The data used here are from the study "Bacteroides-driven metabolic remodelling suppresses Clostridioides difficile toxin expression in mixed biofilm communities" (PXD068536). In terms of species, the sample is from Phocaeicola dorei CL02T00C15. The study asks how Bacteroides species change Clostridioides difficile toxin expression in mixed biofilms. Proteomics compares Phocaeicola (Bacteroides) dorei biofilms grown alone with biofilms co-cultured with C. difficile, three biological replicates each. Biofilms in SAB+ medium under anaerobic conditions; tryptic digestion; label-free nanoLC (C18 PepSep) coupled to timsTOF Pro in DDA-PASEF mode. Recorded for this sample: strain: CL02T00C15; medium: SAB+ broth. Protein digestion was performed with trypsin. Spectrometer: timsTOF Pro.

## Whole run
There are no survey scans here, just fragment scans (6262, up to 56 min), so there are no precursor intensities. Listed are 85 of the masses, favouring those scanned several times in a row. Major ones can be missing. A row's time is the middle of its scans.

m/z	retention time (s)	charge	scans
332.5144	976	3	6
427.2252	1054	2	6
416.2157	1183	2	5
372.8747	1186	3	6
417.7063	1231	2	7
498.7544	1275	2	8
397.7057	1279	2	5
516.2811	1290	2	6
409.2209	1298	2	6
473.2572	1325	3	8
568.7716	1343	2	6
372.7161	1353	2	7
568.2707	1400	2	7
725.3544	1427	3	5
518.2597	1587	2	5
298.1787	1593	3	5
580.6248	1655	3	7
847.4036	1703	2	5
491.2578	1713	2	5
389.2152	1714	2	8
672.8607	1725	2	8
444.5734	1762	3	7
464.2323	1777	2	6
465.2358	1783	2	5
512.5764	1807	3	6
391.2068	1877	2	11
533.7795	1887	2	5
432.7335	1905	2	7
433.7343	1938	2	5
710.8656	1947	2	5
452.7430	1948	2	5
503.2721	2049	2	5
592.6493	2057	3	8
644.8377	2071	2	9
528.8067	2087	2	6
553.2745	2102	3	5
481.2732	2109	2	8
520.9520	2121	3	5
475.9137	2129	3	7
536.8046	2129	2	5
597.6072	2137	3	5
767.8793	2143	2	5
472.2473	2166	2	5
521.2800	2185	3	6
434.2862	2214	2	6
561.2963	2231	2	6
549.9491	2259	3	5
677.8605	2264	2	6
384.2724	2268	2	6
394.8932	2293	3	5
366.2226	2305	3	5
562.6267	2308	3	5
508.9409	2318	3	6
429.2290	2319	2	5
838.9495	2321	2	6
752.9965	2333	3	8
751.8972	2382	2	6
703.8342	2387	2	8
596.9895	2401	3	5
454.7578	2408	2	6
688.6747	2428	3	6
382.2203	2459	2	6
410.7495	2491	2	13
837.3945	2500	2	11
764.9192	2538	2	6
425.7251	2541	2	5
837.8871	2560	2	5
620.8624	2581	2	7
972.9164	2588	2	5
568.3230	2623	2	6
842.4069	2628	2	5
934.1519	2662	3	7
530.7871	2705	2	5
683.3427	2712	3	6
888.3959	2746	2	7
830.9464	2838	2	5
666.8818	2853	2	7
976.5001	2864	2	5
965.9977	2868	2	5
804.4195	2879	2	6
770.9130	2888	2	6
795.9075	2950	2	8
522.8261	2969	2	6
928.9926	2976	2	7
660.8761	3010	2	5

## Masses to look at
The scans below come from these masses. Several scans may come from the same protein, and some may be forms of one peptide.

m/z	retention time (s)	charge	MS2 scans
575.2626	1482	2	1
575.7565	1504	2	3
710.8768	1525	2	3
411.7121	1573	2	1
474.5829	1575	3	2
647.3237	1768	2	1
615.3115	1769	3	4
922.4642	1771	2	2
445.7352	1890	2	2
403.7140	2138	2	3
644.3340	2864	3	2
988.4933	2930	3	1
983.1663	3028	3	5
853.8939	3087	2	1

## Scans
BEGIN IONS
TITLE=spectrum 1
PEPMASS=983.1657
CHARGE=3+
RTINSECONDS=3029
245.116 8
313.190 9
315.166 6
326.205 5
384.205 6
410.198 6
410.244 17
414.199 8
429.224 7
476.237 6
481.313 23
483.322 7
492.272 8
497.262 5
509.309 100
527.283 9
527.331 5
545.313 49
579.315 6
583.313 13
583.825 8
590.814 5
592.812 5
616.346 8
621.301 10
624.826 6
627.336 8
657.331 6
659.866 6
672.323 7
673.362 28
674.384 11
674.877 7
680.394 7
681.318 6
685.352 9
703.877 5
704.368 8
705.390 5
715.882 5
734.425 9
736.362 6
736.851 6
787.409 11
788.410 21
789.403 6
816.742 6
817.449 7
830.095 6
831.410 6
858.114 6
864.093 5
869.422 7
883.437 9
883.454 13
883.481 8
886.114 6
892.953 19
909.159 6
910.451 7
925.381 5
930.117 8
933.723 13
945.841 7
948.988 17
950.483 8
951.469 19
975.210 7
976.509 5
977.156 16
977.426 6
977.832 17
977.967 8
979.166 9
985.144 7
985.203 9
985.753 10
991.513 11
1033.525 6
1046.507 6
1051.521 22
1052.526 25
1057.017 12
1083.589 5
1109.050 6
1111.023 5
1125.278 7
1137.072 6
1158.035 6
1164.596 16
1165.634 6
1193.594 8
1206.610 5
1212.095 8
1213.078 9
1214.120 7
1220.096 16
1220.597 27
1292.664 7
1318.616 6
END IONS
Marked peaks: y5 (545.313), y6 (616.346), y7 (673.362), y8 (787.409), y9 (950.483), y10 (1051.521), y11 (1164.596), y12 (1292.664), y15++ (789.403), y20++ (1057.017), y23++ (1220.096), b3 (313.190), b4 (410.244), b5 (509.309), b7 (734.425), b10 (1083.589), y10-H2O (1033.525), b5-NH3 (492.272), b8-H2O (817.449), a5 (481.313), precursor-H2O+++ (977.156), internal N[Deamidated]GLQ (414.199), y10 13C (1052.526), y23++ 13C (1220.597)
Proposed peptide: VVNPVPQTTFTGEN[Deamidated]GLQLTYNGAPMLGK
Probability correct: 98%
Other contenders: none found

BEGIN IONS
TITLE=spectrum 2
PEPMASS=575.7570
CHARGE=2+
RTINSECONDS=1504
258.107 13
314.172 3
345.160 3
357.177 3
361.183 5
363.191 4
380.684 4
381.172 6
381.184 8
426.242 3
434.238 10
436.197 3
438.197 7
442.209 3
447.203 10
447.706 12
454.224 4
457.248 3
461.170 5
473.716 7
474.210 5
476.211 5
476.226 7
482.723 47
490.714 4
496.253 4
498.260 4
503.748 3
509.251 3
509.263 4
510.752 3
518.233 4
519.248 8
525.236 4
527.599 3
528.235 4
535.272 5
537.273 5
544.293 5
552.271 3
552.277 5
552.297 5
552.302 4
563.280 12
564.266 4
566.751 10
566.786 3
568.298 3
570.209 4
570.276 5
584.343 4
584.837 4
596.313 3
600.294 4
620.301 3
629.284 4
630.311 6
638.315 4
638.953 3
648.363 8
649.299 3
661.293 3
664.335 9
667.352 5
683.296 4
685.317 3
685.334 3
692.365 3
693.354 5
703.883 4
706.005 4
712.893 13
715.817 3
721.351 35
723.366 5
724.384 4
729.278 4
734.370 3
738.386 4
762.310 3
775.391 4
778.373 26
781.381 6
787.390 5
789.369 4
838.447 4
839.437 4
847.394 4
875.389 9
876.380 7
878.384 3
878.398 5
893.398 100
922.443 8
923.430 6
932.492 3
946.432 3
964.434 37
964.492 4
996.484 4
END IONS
Marked peaks: y3 (434.238), y4 (563.280), y5 (664.335), y6 (721.351), y6++ (361.183), y7 (778.373), y8 (893.398), y8++ (447.203), y9 (964.434), y9++ (482.723), y10++ (518.233), b3 (258.107), y7-H2O++ (380.684), y7-NH3++ (381.172), y8-H2O (875.389), y8-NH3 (876.380), y8-H2O++ (438.197), y9-H2O (946.432), y9-H2O++ (473.716), y9-NH3++ (474.210), b7-H2O (570.209), precursor-H2O++ (566.751)
Proposed peptide: DAAN[Deamidated]GGTEWTK
Probability correct: 99%
Other contenders: none found

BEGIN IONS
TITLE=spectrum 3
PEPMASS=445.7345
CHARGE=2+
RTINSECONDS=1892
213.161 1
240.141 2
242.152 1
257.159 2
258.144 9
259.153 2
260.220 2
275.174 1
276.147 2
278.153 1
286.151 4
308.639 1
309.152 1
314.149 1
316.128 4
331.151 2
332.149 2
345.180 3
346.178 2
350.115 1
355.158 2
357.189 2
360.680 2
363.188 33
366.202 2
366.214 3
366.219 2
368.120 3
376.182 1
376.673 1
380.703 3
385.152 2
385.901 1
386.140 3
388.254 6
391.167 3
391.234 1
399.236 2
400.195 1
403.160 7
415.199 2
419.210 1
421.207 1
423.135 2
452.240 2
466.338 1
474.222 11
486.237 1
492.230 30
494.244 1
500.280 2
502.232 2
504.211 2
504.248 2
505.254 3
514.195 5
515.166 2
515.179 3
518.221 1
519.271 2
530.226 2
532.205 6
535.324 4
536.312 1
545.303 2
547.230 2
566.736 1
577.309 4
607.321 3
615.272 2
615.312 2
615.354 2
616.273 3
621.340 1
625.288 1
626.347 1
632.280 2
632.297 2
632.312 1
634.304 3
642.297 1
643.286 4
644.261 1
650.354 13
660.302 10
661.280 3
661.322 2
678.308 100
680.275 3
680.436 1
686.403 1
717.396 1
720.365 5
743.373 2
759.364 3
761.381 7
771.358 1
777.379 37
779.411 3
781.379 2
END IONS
Marked peaks: y3 (363.188), y4 (492.230), y5 (678.308), y6 (777.379), b2 (213.161), b3 (399.236), b5 (615.312), y2-H2O (258.144), y3-H2O (345.180), y4-H2O (474.222), y5-H2O (660.302), y5-NH3 (661.280), y5-NH3++ (331.151), y6-H2O (759.364), internal WE (316.128), internal WES-H2O (385.152), internal WES (403.160), internal VWE (415.199), internal VWES (502.232), internal WESE (532.205)
Proposed peptide: LVWESEK
Probability correct: 99%
Other contenders: none found
Further peaks fit a co-eluting peptide: LQDFIQK (2+, m/z 446.25): b2 (242.152), y3 (388.254), b4 (504.248), y4 (535.324), y5 (650.354)

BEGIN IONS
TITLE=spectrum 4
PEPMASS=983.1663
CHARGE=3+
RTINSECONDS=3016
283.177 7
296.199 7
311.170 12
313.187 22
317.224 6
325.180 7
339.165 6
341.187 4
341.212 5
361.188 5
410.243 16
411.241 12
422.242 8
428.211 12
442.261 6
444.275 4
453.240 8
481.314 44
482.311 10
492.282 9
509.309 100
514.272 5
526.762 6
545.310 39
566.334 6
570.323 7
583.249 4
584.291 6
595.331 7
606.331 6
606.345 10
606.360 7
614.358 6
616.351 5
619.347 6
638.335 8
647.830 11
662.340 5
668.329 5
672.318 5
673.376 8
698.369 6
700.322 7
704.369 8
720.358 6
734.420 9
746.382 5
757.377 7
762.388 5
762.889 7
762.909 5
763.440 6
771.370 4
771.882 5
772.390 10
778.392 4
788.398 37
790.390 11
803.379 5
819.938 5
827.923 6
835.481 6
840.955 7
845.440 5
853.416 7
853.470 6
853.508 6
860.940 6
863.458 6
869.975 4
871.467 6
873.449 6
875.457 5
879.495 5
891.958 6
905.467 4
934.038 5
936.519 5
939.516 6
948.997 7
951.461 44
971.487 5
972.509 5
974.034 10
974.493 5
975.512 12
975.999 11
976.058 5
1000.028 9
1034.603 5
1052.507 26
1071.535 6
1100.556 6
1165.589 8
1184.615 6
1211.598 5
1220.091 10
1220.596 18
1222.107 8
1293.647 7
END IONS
Marked peaks: y3 (317.224), y5 (545.310), y6 (616.351), y7 (673.376), y16++ (853.416), b3 (313.187), b4 (410.243), b5 (509.309), b6 (606.360), b7 (734.420), b8 (835.481), b9 (936.519), b11 (1184.615), y12-NH3++ (638.335), b5-NH3 (492.282), a5 (481.314), internal VNP (311.170), internal PVPQ (422.242), internal PQTT (428.211)
Proposed peptide: VVNPVPQTTFTGENGLQLTYNGAPMLGK at M+1
Probability correct: 90%
Other contenders: none found

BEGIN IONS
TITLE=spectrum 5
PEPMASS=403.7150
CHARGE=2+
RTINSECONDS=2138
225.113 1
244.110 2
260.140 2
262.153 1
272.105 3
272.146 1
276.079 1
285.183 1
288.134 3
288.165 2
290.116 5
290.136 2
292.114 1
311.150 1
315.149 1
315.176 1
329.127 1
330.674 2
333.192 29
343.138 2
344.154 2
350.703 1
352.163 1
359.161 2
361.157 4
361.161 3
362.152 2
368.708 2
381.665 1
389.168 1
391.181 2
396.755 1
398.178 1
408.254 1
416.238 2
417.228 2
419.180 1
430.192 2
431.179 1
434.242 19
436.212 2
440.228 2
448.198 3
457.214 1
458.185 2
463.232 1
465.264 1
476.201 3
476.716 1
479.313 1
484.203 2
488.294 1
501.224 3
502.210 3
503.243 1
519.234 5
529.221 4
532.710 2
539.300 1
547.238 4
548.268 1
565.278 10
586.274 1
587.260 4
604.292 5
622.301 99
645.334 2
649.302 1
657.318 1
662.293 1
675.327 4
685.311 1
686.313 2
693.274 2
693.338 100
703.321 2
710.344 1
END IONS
Marked peaks: y2 (333.192), y3 (434.242), y4 (565.278), y5 (622.301), y6 (693.338), y5-H2O (604.292), y6-H2O (675.327), internal TW-CO (260.140), internal GMT-H2O (272.105), internal TW (288.134), internal GMT (290.116)
Proposed peptide: LAGMTWK
Probability correct: 99%
Other contenders: none found

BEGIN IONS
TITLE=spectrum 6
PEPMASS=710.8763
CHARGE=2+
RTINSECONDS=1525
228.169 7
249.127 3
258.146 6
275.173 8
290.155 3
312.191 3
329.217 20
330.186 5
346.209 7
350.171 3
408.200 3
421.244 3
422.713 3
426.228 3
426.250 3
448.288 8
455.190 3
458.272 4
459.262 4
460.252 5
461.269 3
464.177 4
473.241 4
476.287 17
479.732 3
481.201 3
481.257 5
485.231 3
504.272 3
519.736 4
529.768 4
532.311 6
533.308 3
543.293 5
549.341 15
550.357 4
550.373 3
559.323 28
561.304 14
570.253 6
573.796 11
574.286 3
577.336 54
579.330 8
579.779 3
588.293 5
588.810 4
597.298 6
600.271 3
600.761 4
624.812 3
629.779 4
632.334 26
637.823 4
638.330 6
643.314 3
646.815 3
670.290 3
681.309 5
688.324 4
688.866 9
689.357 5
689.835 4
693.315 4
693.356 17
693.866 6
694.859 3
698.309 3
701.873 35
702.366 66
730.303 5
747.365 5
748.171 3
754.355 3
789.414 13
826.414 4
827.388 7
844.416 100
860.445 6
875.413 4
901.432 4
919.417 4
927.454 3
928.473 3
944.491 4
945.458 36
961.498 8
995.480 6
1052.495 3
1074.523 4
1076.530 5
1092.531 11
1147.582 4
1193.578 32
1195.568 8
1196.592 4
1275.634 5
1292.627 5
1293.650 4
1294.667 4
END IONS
Marked peaks: y2 (275.173), y3 (346.209), y4 (460.252), y5 (561.304), y6 (632.334), y7 (747.365), y8 (844.416), y8++ (422.713), y9 (945.458), y9++ (473.241), y10 (1092.531), y11 (1193.578), y11++ (597.298), y12 (1292.627), b2 (228.169), b3 (329.217), b4 (476.287), b5 (577.336), b7 (789.414), b8 (860.445), b9 (961.498), b9++ (481.257), b11++ (573.796), b12++ (637.823), y2-NH3 (258.146), y5-H2O (543.293), y8-H2O (826.414), y8-NH3 (827.388), y9-H2O (927.454), y10-H2O (1074.523), y11-H2O++ (588.293), y12-NH3 (1275.634), b3-NH3 (312.191), b4-H2O (458.272), b4-NH3 (459.262), b5-H2O (559.323), b10-NH3++ (529.768), a4 (448.288), a5 (549.341), precursor-H2O++ (701.873), precursor-NH3++ (702.366), internal TFT (350.171), internal PDATNA (570.253)
Proposed peptide: KVTFTPDATNAQK
Probability correct: 99%
Other contenders: none found

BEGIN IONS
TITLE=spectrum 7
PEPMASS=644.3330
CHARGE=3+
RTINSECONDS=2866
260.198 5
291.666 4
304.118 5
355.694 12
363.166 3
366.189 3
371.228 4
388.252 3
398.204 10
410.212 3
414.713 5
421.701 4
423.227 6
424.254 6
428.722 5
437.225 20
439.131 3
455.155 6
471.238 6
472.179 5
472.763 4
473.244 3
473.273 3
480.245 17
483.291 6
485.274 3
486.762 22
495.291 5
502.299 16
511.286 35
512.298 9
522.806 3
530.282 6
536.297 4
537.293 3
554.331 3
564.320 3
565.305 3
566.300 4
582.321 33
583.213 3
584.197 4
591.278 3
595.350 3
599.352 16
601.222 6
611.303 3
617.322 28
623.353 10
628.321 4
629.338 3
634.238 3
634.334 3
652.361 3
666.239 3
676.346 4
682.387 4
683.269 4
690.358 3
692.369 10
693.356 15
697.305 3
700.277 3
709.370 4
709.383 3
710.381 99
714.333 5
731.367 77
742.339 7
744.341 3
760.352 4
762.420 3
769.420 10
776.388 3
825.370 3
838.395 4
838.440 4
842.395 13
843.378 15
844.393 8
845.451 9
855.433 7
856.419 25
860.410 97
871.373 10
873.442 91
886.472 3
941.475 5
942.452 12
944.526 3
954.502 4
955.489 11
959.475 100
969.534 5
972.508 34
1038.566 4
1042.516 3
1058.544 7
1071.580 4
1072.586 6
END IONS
Marked peaks: y2 (260.198), y3 (388.252), y4 (502.299), y5 (617.322), y6 (731.367), y6++ (366.189), y7 (860.410), y8 (959.475), y8++ (480.245), y9 (1058.544), y10++ (611.303), b4 (398.204), b5 (511.286), b6 (582.321), b7 (710.381), b8 (873.442), b9 (972.508), b10 (1071.580), y3-NH3 (371.228), y4-NH3 (485.274), y6-NH3 (714.333), y7-H2O (842.395), y7-NH3 (843.378), y7-H2O++ (421.701), y8-H2O (941.475), y8-NH3 (942.452), y8-H2O++ (471.238), b6-H2O (564.320), b6-NH3 (565.305), b7-H2O (692.369), b7-NH3 (693.356), b8-H2O (855.433), b8-NH3 (856.419), b9-H2O (954.502), b9-NH3 (955.489), a5 (483.291), a6 (554.331), a7 (682.387), a8 (845.451), internal AQY (363.166), internal PVNL (424.254), internal NDNQ (472.179), internal PVNLA (495.291), internal PVNLAQ (623.353)
Proposed peptide: SPVNLAQYVVENDNQIK
Probability correct: 98%
Other contenders: none found

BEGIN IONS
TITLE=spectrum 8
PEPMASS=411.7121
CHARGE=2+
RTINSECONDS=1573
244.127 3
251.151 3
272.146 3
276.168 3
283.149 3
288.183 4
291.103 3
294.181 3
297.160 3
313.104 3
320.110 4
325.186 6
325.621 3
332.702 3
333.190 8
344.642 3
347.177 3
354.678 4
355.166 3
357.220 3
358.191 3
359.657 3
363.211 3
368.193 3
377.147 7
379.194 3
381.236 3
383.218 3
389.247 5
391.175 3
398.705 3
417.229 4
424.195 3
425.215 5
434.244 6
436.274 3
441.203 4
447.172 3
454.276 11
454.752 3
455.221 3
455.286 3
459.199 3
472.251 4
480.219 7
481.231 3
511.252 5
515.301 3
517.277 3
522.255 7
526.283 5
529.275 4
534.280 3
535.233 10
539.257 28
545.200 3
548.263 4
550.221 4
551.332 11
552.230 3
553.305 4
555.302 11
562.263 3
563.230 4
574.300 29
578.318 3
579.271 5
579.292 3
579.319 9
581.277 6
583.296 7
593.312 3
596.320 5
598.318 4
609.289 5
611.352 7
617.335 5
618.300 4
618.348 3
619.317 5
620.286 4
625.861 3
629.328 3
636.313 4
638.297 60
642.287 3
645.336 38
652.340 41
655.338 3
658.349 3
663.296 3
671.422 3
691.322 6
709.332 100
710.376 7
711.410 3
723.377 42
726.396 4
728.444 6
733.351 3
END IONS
Compared with scan 5, this peptide measures about 15.99 Da heavier. The peaks in common include that scan's y2 and y3. Shifted by that mass: scan 5's y4 to 581.277, y5 to 638.297, y6 to 709.332.
Marked peaks: y2 (333.190), y3 (434.244), y4 (581.277), y5 (638.297), y6 (709.332), y6++ (355.166), y4-CH4SO (517.277), y5-CH4SO (574.300), y5-H2O (620.286), y6-CH4SO (645.336), y6-H2O (691.322), b4-CH4SO (325.186), internal AGM[Oxidation]T (377.147)
Proposed peptide: LAGM[Oxidation]TWK
Probability correct: 95%
Other contenders: none found
Further peaks fit a co-eluting peptide: VALNSYR (2+, m/z 411.73): y3 (425.215), y4 (539.257), y5 (652.340), y6 (723.377)

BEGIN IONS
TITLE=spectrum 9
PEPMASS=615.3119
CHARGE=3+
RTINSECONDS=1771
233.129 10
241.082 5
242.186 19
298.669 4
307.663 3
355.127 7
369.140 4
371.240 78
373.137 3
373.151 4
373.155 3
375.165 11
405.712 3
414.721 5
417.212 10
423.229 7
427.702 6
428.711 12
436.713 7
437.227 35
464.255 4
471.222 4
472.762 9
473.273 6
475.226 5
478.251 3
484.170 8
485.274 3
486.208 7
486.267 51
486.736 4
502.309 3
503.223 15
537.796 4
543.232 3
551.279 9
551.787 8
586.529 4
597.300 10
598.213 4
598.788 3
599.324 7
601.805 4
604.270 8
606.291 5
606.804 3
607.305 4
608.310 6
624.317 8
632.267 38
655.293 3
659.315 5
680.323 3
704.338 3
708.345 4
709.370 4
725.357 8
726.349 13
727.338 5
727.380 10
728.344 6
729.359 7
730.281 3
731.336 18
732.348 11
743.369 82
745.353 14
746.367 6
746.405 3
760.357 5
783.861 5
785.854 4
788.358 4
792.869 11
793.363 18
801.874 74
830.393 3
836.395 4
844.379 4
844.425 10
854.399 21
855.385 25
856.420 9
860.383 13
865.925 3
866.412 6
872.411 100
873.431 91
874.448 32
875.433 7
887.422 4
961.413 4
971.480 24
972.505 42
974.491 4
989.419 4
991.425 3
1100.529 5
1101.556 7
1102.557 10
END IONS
Marked peaks: y3 (371.240), y4 (486.267), y5++ (307.663), y6 (743.369), y7 (872.411), y7++ (436.713), y8 (971.480), y9 (1100.529), y13++ (801.874), y14++ (865.925), b2 (242.186), b4 (502.309), b7++ (437.227), b8 (972.505), b9 (1101.556), b9++ (551.279), y5-NH3 (597.300), y6-H2O (725.357), y6-NH3 (726.349), y7-H2O (854.399), y7-NH3 (855.385), y7-H2O++ (427.702), y13-H2O++ (792.869), y13-NH3++ (793.363), b4-NH3 (485.274), b5-NH3 (599.324), b6-NH3 (727.380), b7-NH3 (856.420), b7-NH3++ (428.711), b8-NH3++ (478.251), b10-H2O++ (606.804), b12-H2O++ (728.344), internal EQD-H2O (355.127), internal EQD (373.137), internal PYN (375.165), internal NQEV (471.222), internal PYNQ (503.223), internal PYNQE (632.267), internal PYNQEV (731.336), b10-H2O++ 13C (607.305)
Proposed peptide: LKPYNQEVEEQDPVR
Probability correct: 99%
Other contenders: none found

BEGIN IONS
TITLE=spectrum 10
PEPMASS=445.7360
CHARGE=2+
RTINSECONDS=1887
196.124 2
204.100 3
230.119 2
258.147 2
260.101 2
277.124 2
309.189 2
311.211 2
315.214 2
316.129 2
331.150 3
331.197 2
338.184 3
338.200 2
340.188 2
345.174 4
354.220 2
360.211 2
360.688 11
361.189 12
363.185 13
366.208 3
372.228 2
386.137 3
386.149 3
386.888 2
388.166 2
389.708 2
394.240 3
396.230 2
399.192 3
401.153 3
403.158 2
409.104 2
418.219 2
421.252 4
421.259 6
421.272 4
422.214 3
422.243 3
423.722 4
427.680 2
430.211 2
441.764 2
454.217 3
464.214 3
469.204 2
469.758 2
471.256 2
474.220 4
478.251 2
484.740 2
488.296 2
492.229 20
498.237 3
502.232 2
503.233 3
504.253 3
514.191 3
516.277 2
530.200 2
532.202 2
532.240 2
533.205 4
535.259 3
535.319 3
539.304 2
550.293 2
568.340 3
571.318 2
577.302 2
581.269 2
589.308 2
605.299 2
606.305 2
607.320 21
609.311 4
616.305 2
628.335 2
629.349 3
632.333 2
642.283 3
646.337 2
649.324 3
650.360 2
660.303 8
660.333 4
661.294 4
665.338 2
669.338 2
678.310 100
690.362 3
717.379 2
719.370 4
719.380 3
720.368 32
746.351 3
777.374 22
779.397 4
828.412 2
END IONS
Same precursor as scan 3 and at about the same time. Recurring here: that scan's y3, y4, y5 and y6.
Marked peaks: y3 (363.185), y4 (492.229), y5 (678.310), y6 (777.374), y2-H2O (258.147), y3-H2O (345.174), y4-H2O (474.220), y5-H2O (660.303), y5-NH3 (661.294), y5-NH3++ (331.150), internal WES (403.158), internal VWES (502.232), internal WESE (532.202)
Proposed peptide: LVWESEK
Probability correct: 95%
Other contenders: none found

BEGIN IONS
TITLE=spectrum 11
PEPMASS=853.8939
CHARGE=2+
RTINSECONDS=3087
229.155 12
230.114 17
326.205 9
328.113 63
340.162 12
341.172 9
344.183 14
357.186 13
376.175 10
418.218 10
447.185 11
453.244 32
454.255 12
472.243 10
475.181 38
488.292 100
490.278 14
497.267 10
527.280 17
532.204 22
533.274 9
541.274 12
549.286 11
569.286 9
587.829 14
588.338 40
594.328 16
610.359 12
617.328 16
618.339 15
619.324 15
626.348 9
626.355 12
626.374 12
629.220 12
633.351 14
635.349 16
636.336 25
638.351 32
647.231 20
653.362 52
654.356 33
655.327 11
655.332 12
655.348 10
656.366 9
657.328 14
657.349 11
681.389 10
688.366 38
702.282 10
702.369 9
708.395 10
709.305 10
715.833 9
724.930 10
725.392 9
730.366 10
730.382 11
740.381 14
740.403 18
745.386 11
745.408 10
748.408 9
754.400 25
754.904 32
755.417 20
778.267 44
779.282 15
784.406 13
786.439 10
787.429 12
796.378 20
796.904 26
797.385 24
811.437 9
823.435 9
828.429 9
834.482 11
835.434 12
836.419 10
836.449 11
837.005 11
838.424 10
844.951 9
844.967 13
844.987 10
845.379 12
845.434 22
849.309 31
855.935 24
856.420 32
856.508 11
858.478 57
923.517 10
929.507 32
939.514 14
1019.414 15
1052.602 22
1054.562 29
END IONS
Marked peaks: y4 (488.292), y5 (617.328), y6 (688.366), y8 (858.478), y9 (929.507), y15++ (796.378), b3 (328.113), b4 (475.181), b5 (532.204), b6 (647.231), b7 (778.267), b8 (849.309), b10 (1019.414), b6-H2O (629.220), a4 (447.185), precursor-NH3++ (845.379)
Proposed peptide: DPDFGDMAGLAEPMLK
Probability correct: 99%
Other contenders: none found

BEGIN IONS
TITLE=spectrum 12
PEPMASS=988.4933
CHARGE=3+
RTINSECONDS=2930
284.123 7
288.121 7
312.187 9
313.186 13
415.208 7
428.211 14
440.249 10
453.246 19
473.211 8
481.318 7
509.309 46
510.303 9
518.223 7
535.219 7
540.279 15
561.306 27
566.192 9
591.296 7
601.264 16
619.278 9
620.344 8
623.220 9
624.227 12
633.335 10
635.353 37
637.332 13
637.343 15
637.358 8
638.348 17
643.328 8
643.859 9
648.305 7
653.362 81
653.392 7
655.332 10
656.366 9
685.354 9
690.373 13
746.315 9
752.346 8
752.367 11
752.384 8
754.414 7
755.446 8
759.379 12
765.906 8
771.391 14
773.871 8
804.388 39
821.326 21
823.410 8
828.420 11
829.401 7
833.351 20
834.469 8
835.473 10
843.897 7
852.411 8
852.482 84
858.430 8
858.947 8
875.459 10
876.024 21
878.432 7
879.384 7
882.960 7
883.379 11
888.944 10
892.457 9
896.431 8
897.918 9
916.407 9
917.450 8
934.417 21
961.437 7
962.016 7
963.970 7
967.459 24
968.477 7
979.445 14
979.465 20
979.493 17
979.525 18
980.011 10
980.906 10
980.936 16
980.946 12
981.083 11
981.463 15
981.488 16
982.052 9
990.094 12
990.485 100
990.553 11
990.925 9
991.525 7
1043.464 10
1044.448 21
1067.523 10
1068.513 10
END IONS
Against scan 1, the neutral mass is about 15.98 Da heavier. Shared peaks include scan 1's b3 and b5. Moved by the same mass: scan 1's y5 to 561.306.
Marked peaks: y5 (561.306), y8 (804.388), y9 (967.459), y10 (1068.513), y11++ (591.296), y12++ (655.332), b3 (313.186), b5 (509.309), b8 (835.473)
Proposed peptide: VVNPVPQTTFTGENGLQLTYN[Deamidated]GAPM[Oxidation]LGK
Probability correct: 75%
Other contenders: something unlisted 25%

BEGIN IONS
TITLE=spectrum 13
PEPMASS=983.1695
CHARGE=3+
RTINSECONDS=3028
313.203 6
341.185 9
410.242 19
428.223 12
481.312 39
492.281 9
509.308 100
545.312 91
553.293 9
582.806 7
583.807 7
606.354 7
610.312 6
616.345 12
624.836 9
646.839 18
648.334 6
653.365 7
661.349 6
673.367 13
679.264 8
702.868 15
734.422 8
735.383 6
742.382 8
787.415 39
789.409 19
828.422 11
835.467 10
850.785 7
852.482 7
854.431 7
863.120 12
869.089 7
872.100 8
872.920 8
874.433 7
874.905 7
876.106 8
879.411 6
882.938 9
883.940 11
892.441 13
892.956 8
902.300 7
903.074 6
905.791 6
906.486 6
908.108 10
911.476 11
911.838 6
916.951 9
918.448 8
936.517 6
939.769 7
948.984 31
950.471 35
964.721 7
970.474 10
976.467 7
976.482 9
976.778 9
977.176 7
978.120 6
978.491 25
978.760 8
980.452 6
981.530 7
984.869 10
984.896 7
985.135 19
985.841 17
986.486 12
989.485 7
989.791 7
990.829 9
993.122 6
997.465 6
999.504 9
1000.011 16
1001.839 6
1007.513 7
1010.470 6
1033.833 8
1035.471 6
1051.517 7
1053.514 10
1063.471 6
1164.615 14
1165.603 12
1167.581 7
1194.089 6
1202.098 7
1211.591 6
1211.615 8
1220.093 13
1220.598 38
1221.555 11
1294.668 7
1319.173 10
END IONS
The same precursor as scan 1 and at about the same time. Shared peaks include that scan's y6, y7, y8, y9, y10, y11, y15++ and y23++.
Marked peaks: y5 (545.312), y6 (616.345), y7 (673.367), y8 (787.415), y9 (950.471), y10 (1051.517), y11 (1164.615), y11++ (582.806), y12++ (646.839), y15++ (789.409), y23++ (1220.093), b4 (410.242), b5 (509.308), b6 (606.354), b7 (734.422), b8 (835.467), b9 (936.517), y23-NH3++ (1211.591), b5-NH3 (492.281), a5 (481.312), precursor-H2O+++ (977.176), y23++ 13C (1220.598)
Proposed peptide: VVNPVPQTTFTGEN[Deamidated]GLQLTYNGAPMLGK
Probability correct: 90%
Other contenders: none found

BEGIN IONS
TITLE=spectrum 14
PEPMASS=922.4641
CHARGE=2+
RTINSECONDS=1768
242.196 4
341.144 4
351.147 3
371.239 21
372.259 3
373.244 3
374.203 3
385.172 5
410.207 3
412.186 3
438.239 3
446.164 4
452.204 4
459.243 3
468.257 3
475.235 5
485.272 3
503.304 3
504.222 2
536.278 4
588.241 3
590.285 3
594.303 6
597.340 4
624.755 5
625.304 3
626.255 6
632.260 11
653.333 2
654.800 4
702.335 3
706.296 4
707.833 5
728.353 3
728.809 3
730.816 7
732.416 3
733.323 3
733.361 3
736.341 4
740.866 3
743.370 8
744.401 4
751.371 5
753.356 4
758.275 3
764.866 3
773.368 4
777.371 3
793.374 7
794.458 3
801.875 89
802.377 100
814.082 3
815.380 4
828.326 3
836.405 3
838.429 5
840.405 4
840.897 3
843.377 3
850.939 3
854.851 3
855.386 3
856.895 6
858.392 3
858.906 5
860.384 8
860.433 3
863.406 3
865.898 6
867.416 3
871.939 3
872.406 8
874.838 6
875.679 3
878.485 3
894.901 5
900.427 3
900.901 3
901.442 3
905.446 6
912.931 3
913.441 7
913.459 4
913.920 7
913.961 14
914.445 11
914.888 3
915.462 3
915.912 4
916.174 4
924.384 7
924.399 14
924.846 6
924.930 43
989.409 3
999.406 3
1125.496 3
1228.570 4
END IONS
Same neutral mass as scan 9, at another charge and at about the same time. The peaks in common include scan 9's y3, y6, y7 and y13++.
Marked peaks: y3 (371.239), y6 (743.370), y7 (872.406), y10 (1228.570), y12++ (753.356), y13++ (801.875), b6 (744.401), y4-H2O (468.257), y7-NH3 (855.386), y13-NH3++ (793.374), b4-NH3 (485.272), b12-H2O++ (728.353), b13-NH3++ (777.371), precursor-H2O++ (913.459), precursor-NH3++ (913.961), internal QDP (341.144), y13++ 13C (802.377)
Proposed peptide: LKPYNQEVEEQDPVR
Probability correct: 98%
Other contenders: none found

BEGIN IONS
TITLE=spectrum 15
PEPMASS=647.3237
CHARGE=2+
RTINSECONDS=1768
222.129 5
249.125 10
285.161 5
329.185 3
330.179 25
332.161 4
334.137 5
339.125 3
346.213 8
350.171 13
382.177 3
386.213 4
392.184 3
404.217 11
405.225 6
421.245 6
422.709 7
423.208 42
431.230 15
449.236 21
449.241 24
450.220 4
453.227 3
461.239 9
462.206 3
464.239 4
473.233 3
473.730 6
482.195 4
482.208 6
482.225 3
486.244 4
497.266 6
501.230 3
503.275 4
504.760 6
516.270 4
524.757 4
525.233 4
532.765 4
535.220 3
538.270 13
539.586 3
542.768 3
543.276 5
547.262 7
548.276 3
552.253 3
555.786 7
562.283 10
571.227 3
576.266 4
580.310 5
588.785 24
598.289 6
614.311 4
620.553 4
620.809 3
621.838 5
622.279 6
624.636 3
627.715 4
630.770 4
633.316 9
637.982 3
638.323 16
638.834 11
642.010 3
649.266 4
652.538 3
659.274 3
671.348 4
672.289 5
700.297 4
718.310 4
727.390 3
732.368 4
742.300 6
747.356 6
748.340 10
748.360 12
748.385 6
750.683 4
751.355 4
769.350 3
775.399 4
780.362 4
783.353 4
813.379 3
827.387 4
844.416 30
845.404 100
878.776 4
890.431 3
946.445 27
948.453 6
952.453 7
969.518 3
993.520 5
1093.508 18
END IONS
Marked peaks: y3 (346.213), y4 (461.239), y5 (562.283), y6 (633.316), y7 (748.340), y8 (845.404), y8++ (423.208), y9 (946.445), y9++ (473.730), y10 (1093.508), y10++ (547.262), b4 (449.241), b7 (732.368), y3-NH3 (329.185), y8-H2O (827.387), y11-H2O++ (588.785), b3-H2O (330.179), b4-H2O (431.230), a4 (421.245), precursor-H2O++ (638.323), internal TF (249.125), internal TFT-H2O (332.161), internal TFT (350.171)
Proposed peptide: VTFTPDATN[Deamidated]AQK
Probability correct: 95%
Other contenders: none found

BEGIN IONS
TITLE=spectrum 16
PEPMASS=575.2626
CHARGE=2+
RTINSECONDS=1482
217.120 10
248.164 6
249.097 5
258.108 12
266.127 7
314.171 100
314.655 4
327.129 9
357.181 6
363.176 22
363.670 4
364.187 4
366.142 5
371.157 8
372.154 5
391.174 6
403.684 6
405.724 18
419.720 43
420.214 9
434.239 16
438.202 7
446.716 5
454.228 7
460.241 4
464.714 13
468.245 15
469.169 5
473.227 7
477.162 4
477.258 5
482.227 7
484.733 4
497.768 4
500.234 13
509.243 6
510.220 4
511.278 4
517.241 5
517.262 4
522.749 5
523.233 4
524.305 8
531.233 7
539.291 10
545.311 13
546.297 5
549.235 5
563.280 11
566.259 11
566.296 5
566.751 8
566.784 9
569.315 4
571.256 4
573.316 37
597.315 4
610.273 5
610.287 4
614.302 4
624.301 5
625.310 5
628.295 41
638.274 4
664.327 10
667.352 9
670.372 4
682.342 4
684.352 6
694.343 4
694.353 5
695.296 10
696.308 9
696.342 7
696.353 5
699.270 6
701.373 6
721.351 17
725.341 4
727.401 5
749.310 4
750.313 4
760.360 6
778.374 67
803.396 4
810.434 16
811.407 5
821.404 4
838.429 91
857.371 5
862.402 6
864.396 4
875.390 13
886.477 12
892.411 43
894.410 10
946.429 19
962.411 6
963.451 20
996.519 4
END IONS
Relative to scan 2, this peptide measures about 0.99 Da lighter. The peaks in common include that scan's b3, y3, y4, y5, y6 and y7. Shifted by that mass, divided by the ion's charge: that scan's y8 to 892.411, y8++ to 446.716, y9 to 963.451, y9++ to 482.227.
Marked peaks: y2 (248.164), y3 (434.239), y4 (563.280), y5 (664.327), y6 (721.351), y7 (778.374), y8 (892.411), y8++ (446.716), y9 (963.451), y9++ (482.227), b3 (258.108), b4 (372.154), y7-H2O (760.360), y8-NH3 (875.390), y8-NH3++ (438.202), y9-NH3 (946.429), y9-H2O++ (473.227), y10-NH3++ (509.243), b6-NH3 (469.169), b8-NH3 (699.270), precursor-H2O++ (566.259), precursor-NH3++ (566.751)
Proposed peptide: DAANGGTEWTK
Probability correct: 99%
Other contenders: none found

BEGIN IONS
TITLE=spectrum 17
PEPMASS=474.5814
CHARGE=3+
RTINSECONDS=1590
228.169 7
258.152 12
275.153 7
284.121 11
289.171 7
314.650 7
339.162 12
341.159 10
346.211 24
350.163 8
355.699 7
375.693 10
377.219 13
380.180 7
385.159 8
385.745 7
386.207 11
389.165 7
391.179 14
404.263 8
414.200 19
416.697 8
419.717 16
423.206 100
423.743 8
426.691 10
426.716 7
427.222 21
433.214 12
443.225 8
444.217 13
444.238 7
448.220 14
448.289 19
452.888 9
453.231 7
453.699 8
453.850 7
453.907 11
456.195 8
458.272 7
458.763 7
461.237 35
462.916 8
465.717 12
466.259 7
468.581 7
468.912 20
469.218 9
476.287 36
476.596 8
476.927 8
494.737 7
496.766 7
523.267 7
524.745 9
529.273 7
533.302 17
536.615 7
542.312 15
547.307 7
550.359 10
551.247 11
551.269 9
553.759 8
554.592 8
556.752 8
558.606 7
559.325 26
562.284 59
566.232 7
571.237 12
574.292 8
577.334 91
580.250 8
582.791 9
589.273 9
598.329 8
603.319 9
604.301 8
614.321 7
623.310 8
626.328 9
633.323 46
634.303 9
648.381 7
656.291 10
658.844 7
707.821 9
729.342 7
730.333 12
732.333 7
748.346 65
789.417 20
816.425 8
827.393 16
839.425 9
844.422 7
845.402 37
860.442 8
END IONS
Against scan 6, the neutral mass is about 0.98 Da heavier. The peaks in common include that scan's b2, b4, b5, b7, b8 and y3. Shifted by that mass, divided by the ion's charge: that scan's b11++ to 574.292, y4 to 461.237, y5 to 562.284, y6 to 633.323, y7 to 748.346.
Marked peaks: y3 (346.211), y4 (461.237), y5 (562.284), y6 (633.323), y7 (748.346), y8 (845.402), y8++ (423.206), b2 (228.169), b4 (476.287), b5 (577.334), b5++ (289.171), b7 (789.417), b8 (860.442), b11++ (574.292), y4-H2O (443.225), y4-NH3 (444.217), y7-H2O (730.333), y8-H2O (827.393), y8-H2O++ (414.200), y11-NH3++ (589.273), b4-H2O (458.272), b5-H2O (559.325), b7-H2O++ (386.207), precursor-H2O+++ (468.581), precursor-NH3+++ (468.912), internal PDATN[Deamidated]A (571.237)
Proposed peptide: KVTFTPDATN[Deamidated]AQK
Probability correct: 95%
Other contenders: none found

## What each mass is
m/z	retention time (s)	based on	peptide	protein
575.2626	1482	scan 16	DAANGGTEWTK	DUF4925 domain-containing protein (A0A1Y4PBX1)
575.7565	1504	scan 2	DAAN[Deamidated]GGTEWTK	DUF4925 domain-containing protein (A0A1Y4PBX1)
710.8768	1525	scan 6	KVTFTPDATNAQK	DUF4925 domain-containing protein (A0A1Y4PBX1)
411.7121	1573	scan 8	LAGM[Oxidation]TWK	DUF4925 domain-containing protein (A0A1Y4PBX1)
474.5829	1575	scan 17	KVTFTPDATN[Deamidated]AQK	DUF4925 domain-containing protein (A0A1Y4PBX1)
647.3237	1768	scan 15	VTFTPDATN[Deamidated]AQK	DUF4925 domain-containing protein (A0A1Y4PBX1)
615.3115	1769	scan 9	LKPYNQEVEEQDPVR	DUF4925 domain-containing protein (A0A1Y4PBX1)
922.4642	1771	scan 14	LKPYNQEVEEQDPVR	DUF4925 domain-containing protein (A0A1Y4PBX1)
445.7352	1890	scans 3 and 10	LVWESEK	DUF4925 domain-containing protein (A0A1Y4PBX1)
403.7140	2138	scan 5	LAGMTWK	DUF4925 domain-containing protein (A0A1Y4PBX1)
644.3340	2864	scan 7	SPVNLAQYVVENDNQIK	DUF4925 domain-containing protein (A0A1Y4PBX1)
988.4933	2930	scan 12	VVNPVPQTTFTGENGLQLTYN[Deamidated]GAPM[Oxidation]LGK (uncertain)	DUF4925 domain-containing protein (A0A1Y4PBX1), if the peptide is right
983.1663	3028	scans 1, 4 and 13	VVNPVPQTTFTGEN[Deamidated]GLQLTYNGAPMLGK	DUF4925 domain-containing protein (A0A1Y4PBX1)
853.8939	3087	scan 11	DPDFGDMAGLAEPMLK	DUF4925 domain-containing protein (A0A1Y4PBX1)

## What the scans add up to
- Scans 1, 2, 3, 4, 5, 6, 7, 8, 9, 10, 11, 13, 14, 15, 16 and 17: 9 peptides of DUF4925 domain-containing protein (E1I98_18895, A0A1Y4PBX1). These scans cover residues 29-69, 162-190, 250-277 and 365-380 of its 400 residues. Scan 12 may belong here too.